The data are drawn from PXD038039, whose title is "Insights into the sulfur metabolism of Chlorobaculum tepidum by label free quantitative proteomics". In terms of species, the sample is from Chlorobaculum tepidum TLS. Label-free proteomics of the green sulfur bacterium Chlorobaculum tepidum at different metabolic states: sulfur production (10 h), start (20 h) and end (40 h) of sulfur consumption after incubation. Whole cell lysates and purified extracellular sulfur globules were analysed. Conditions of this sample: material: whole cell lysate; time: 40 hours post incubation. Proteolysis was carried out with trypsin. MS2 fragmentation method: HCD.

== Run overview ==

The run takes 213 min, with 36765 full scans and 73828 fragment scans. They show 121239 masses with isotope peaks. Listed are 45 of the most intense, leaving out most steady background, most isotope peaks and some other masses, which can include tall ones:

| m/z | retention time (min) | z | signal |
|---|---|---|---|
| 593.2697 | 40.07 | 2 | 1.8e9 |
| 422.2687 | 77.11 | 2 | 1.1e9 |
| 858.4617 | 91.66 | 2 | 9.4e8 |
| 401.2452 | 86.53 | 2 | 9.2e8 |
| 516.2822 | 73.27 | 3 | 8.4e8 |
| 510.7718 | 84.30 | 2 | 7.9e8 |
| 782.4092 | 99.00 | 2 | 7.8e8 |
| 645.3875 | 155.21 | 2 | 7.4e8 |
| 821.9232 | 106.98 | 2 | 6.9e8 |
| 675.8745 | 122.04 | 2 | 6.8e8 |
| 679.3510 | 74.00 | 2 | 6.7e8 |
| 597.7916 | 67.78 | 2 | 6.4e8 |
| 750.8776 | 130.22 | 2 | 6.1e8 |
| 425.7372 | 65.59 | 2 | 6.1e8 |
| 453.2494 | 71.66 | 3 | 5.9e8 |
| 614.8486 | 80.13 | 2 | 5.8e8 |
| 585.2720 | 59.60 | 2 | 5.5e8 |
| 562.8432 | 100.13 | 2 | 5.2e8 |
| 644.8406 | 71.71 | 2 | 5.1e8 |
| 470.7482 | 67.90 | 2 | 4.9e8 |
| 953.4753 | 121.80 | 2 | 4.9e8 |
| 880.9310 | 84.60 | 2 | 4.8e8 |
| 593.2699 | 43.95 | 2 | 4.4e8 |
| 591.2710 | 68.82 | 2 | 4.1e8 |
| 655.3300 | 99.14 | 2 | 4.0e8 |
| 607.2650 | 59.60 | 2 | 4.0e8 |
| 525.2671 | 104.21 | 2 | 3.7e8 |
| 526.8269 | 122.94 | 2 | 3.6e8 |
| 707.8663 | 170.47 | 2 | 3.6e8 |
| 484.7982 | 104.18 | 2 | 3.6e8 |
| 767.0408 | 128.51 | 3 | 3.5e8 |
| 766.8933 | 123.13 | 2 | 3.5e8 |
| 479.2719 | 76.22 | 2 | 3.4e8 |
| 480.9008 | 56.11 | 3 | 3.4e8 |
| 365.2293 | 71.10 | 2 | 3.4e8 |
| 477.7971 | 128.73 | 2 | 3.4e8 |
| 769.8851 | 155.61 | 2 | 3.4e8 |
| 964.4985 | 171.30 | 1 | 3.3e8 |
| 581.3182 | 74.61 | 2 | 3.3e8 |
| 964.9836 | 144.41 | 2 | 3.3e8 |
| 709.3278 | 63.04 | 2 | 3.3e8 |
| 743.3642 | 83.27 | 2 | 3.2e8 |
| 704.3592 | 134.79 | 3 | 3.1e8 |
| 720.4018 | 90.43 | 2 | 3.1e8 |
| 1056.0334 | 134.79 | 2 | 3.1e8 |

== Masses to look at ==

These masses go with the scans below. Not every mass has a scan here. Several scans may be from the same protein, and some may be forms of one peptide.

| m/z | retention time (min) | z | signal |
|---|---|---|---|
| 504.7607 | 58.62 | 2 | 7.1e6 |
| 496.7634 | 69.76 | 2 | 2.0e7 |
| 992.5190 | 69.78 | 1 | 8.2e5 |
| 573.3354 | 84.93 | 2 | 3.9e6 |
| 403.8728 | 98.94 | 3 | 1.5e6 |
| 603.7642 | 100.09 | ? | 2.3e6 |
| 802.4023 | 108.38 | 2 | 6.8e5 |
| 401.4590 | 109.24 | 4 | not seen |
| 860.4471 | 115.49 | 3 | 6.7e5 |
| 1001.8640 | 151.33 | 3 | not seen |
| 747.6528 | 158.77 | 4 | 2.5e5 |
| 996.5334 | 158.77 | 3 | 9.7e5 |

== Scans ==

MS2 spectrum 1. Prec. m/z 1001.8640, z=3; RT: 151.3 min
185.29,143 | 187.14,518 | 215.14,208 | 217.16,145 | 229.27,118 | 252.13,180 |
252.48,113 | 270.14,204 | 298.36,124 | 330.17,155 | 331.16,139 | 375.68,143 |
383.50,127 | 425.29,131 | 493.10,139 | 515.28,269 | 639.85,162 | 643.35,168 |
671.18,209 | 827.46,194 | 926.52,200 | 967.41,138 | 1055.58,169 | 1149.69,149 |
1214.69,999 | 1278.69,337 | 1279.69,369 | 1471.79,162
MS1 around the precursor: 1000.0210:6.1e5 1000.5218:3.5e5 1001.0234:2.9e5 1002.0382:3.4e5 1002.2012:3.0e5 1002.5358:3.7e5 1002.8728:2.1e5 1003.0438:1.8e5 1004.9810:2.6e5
Peptide: ATSGTKPAIVETGAEVNVPM[Oxidation]FIQTGSIIR
Reliability: weak, 60%
Protein: Elongation factor P (efp, Q8KG11), if the peptide is right
Fragment matches: internal VET at 330.17, y11++ at 639.85, b7 at 643.35, b9 at 827.46, b10 at 926.52, b11 at 1055.58, y11-CH4SO at 1214.69, y11 at 1278.69, y11 isotope at 1279.69

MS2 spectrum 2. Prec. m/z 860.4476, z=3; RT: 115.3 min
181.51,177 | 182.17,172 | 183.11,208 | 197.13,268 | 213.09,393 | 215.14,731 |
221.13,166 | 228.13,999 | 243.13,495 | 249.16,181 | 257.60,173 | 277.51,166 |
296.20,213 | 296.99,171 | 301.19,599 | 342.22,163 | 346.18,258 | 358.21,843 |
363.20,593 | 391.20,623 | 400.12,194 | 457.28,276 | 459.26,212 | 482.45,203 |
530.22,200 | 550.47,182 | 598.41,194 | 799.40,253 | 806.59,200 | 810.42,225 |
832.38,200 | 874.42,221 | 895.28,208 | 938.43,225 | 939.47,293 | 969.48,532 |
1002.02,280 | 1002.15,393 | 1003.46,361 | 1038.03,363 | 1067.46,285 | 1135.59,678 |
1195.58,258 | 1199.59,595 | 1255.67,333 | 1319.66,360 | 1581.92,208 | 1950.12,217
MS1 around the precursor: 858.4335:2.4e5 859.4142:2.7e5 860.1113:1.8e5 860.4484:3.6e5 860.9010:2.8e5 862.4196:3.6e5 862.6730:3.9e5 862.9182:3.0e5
Peptide: no peptide assigned
Some peaks fit a peptide that may have been co-isolated: GGLYIPDTGKEKPM[Oxidation]YGEVVAVGPGK (3+), giving b3 at 228.13, y3 at 301.19, y4 at 358.21, b4 at 391.20, y5 at 457.28, y13 at 1319.66

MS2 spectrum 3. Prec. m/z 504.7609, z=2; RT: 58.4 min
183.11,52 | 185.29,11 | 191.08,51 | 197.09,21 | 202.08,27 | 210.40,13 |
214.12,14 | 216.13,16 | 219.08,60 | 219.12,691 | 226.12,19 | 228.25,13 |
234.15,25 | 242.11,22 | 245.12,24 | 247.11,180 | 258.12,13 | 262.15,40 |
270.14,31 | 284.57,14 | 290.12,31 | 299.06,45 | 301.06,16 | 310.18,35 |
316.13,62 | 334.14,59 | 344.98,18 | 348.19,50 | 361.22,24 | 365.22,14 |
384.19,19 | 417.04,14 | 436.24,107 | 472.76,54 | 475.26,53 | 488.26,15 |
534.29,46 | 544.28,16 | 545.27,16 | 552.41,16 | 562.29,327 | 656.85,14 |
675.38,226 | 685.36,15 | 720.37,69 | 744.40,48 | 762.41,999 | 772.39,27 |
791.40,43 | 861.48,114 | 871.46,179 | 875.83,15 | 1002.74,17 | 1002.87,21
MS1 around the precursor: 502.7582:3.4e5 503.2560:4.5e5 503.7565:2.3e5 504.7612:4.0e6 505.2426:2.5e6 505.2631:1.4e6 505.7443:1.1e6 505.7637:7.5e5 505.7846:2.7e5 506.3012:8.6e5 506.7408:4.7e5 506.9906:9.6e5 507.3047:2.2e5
Peptide: M[Oxidation]VSISNVSR
Reliability: very strong, 99%
Protein: Elongation factor P (efp, Q8KG11)
Fragment matches: b2-CH4SO at 183.11, internal SN at 202.08, internal NV at 214.12, a2 at 219.12, y2-NH3 at 245.12, b2 at 247.11, y2 at 262.15, b3-CH4SO at 270.14, b3-H2O at 316.13, b3 at 334.14, y3 at 361.22, precursor-CH4SO++ at 472.76, y4 at 475.26, y5-H2O at 544.28, y5-NH3 at 545.27, y5 at 562.29, y6 at 675.38, y7-H2O at 744.40, y7 at 762.41, y8 at 861.48
Probable co-eluting peptide: M[Oxidation]AAWSVNSK (2+), giving b2 at 219.08, y2 at 234.15, b3 at 290.12, y3 at 348.19, y5 at 534.29, y6 at 720.37, y7 at 791.40

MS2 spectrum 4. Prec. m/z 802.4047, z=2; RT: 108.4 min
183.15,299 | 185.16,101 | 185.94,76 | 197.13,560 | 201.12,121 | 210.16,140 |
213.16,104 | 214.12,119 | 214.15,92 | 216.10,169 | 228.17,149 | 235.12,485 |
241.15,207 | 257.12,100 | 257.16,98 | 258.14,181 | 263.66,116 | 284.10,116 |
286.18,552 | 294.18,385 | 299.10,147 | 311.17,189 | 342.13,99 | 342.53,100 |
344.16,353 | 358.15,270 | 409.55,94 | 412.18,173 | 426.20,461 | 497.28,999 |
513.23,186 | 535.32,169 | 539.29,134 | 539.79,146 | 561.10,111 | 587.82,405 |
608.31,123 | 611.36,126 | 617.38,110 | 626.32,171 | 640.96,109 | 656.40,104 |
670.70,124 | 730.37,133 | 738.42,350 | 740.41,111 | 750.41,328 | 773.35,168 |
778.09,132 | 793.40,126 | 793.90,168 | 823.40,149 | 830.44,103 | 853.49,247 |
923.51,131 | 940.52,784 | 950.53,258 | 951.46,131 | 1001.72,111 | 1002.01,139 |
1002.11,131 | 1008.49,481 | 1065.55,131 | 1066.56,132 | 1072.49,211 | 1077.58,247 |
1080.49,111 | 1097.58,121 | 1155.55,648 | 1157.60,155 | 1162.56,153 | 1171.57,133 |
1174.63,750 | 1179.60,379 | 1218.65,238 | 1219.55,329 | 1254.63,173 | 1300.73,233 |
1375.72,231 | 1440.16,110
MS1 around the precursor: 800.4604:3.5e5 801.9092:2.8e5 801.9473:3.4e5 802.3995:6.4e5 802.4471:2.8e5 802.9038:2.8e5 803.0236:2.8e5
Peptide: WN[Deamidated]GAPHSIESLVHR
Reliability: weak, 45%
Competing matches: WNGAPHSIESLVHR isolated at M+1 [weak, 40%]
Protein: Elongation factor P (efp, Q8KG11)
Fragment matches, assuming the first: b2-H2O at 284.10, y9++ at 539.29, y9++ isotope at 539.79, y10++ at 587.82, y5 at 611.36, y6 at 740.41, precursor-H2O++ at 793.40, precursor-H2O++ isotope at 793.90, y7 at 853.49, y8-NH3 at 923.51, y8 at 940.52, y9 at 1077.58, b10 at 1080.49, y10-NH3 at 1157.60, y10 at 1174.63

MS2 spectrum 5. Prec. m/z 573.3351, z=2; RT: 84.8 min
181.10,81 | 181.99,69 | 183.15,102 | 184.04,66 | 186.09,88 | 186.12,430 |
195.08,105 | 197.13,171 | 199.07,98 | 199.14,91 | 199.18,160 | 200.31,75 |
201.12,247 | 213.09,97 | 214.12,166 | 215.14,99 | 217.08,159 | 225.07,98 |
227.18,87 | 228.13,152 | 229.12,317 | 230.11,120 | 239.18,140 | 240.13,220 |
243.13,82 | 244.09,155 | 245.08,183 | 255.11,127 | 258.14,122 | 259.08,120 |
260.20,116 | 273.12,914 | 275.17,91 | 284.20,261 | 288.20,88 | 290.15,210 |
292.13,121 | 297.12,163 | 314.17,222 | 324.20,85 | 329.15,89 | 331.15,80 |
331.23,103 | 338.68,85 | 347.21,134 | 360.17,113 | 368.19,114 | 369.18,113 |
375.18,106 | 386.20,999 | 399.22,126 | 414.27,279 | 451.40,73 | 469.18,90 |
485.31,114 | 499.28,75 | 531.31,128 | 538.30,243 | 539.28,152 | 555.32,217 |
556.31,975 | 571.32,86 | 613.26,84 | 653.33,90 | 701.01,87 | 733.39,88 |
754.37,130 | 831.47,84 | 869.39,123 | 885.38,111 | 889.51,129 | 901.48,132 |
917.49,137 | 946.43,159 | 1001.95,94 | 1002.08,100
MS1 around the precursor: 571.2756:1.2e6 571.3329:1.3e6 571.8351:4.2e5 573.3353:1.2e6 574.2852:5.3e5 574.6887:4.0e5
Peptide: none found

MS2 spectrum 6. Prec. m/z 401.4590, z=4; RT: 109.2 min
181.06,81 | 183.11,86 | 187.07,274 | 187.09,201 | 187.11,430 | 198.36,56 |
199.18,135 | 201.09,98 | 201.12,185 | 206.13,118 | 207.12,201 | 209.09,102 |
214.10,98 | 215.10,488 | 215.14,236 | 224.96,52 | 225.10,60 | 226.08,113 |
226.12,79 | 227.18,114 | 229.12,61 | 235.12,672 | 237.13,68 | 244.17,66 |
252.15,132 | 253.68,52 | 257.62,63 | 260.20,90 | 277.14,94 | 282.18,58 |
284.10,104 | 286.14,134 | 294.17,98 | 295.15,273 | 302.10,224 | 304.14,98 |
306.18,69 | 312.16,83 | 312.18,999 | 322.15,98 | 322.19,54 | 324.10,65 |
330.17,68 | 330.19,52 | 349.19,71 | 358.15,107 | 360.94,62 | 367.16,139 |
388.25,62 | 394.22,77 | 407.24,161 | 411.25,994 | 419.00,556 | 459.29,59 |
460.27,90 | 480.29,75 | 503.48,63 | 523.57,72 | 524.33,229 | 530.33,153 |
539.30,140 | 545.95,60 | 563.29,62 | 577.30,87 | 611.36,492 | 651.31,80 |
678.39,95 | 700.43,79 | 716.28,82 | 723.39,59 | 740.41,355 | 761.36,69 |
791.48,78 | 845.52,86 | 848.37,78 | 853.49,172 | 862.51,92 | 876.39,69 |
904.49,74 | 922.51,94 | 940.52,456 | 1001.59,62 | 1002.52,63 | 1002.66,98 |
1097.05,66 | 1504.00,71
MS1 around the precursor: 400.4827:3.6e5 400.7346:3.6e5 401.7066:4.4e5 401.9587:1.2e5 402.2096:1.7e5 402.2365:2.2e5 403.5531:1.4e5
Peptide: WNGAPHSIESLVHR
Reliability: very strong, 99%
Protein: Elongation factor P (efp, Q8KG11)
Fragment matches: y3++ at 206.13, internal GAP at 226.12, b2-NH3 at 284.10, y2-H2O at 294.17, y2-NH3 at 295.15, internal PHS-H2O at 304.14, y5++ at 306.18, internal SIE-H2O at 312.16, y2 at 312.18, internal PHS at 322.15, internal SIE at 330.17, b3 at 358.15, b7-NH3++ at 367.16, y3-NH3 at 394.22, y3 at 411.25, y4 at 524.33, y9++ at 539.30, y5 at 611.36, internal PHSIES at 651.31, y6 at 740.41, y7 at 853.49, y8-H2O at 922.51, y8 at 940.52

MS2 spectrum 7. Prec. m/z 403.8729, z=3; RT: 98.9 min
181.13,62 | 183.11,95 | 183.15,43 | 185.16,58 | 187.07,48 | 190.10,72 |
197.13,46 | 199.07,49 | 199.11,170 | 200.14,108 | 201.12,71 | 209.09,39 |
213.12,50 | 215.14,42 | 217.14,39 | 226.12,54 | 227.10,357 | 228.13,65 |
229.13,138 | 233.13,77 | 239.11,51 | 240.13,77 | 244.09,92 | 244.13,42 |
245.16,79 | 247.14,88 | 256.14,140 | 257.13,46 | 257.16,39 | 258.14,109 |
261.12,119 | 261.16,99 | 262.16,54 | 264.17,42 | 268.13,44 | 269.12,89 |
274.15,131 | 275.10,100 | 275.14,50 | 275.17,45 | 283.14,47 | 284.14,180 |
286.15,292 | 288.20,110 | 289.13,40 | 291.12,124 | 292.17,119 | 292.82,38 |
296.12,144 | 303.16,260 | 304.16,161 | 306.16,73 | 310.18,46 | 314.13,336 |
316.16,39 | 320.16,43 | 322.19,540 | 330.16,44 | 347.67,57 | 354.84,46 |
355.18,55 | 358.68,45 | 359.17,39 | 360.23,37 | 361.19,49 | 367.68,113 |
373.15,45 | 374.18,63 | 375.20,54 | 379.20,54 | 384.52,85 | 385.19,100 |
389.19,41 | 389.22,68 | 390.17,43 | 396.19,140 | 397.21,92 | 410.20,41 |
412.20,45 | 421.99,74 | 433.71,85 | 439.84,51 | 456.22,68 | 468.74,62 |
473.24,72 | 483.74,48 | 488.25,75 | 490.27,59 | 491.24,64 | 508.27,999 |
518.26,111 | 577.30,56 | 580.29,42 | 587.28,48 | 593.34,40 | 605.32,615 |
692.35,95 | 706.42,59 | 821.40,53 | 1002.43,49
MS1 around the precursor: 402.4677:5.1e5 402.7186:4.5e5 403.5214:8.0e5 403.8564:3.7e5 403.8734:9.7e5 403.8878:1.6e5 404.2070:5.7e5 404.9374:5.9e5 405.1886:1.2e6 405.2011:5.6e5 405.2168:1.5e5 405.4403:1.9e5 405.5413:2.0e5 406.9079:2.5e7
Peptide: KYPESPWFR
Reliability: very strong, 99%
Protein: DoxX family protein (CT1188, Q8KD66)
Fragment matches: a2 at 264.17, b2-H2O at 274.15, b2-NH3 at 275.14, b2 at 292.17, internal PES-H2O at 296.12, y4++ at 303.16, internal PES at 314.13, y2 at 322.19, b3 at 389.22, a4 at 490.27, y3-NH3 at 491.24, y3 at 508.27, b4 at 518.26, b5-H2O at 587.28, y4 at 605.32, y5 at 692.35, y6 at 821.40

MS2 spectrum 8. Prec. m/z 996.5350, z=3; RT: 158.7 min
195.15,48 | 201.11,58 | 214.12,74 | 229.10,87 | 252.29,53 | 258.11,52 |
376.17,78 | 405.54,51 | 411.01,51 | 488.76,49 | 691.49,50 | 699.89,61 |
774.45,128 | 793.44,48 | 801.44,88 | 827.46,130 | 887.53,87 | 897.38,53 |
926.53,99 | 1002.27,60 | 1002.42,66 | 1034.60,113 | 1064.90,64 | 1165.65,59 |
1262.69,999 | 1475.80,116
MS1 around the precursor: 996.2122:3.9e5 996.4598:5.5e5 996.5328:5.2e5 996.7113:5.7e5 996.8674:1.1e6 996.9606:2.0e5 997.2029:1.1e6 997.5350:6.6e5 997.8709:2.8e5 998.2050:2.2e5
Peptide: ATSGTKPAIVETGAEVNVPMFIQTGSIIR
Reliability: strong, 90%
Protein: Elongation factor P (efp, Q8KG11)
Fragment matches: internal PM-CO at 201.11, internal VN at 214.12, internal PM at 229.10, internal GAE at 258.11, internal PMF at 376.17, y7 at 774.45, b9 at 827.46, y8 at 887.53, b10 at 926.53, y9 at 1034.60, y10 at 1165.65, y11 at 1262.69, y13 at 1475.80

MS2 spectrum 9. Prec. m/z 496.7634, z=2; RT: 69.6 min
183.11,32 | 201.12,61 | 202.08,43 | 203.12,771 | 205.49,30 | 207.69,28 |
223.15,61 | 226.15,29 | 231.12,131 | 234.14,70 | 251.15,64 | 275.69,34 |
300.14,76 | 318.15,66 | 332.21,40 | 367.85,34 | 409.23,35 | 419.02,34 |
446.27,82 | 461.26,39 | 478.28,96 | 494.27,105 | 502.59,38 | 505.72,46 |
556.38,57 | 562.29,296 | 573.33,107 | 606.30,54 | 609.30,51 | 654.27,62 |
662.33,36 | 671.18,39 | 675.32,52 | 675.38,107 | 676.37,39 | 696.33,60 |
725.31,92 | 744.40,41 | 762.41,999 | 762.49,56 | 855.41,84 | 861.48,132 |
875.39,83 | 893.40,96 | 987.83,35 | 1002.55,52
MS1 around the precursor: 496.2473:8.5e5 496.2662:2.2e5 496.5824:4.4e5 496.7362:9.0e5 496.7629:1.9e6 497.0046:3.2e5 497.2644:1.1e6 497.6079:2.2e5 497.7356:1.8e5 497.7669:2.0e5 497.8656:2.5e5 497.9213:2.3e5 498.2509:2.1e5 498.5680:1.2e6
Relative to scan 3, this peptide measures about 16.00 Da lighter. Recurring here: that scan's y5, y6, y7 and y8. Shifted by that mass: that scan's b2 to 231.12, b3 to 318.15.
Peptide: MVSISNVSR
Reliability: very strong, 99%
Protein: Elongation factor P (efp, Q8KG11)
Fragment matches: internal SI-H2O at 183.11, internal SI at 201.12, internal SN at 202.08, a2 at 203.12, b2 at 231.12, b3-H2O at 300.14, b3 at 318.15, y5 at 562.29, y6 at 675.38, y7-H2O at 744.40, y7 at 762.41, y8 at 861.48

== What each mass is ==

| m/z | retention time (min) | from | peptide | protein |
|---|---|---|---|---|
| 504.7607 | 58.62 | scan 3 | M[Oxidation]VSISNVSR | efp |
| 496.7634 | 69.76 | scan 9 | MVSISNVSR | efp |
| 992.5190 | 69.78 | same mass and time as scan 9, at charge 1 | MVSISNVSR | efp |
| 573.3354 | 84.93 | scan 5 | no label | - |
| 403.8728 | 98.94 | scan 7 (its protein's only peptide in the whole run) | KYPESPWFR | DoxX family protein (Q8KD66) (rests on one peptide) |
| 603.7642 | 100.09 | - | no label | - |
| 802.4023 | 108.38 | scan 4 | WN[Deamidated]GAPHSIESLVHR (uncertain) | efp |
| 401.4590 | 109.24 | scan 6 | WNGAPHSIESLVHR | efp |
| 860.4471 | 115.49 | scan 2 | no label | - |
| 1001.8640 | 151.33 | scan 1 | ATSGTKPAIVETGAEVNVPM[Oxidation]FIQTGSIIR (uncertain) | efp, if the peptide is right |
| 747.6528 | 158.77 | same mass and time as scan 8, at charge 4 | ATSGTKPAIVETGAEVNVPMFIQTGSIIR | efp |
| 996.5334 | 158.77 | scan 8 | ATSGTKPAIVETGAEVNVPMFIQTGSIIR | efp |

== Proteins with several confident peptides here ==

- Scans 3, 4, 6, 8 and 9: 3 peptides of Elongation factor P (efp, Q8KG11). These scans cover residues 1-9, 15-28 and 146-174 of its 188 residues. Scan 1 may belong here too.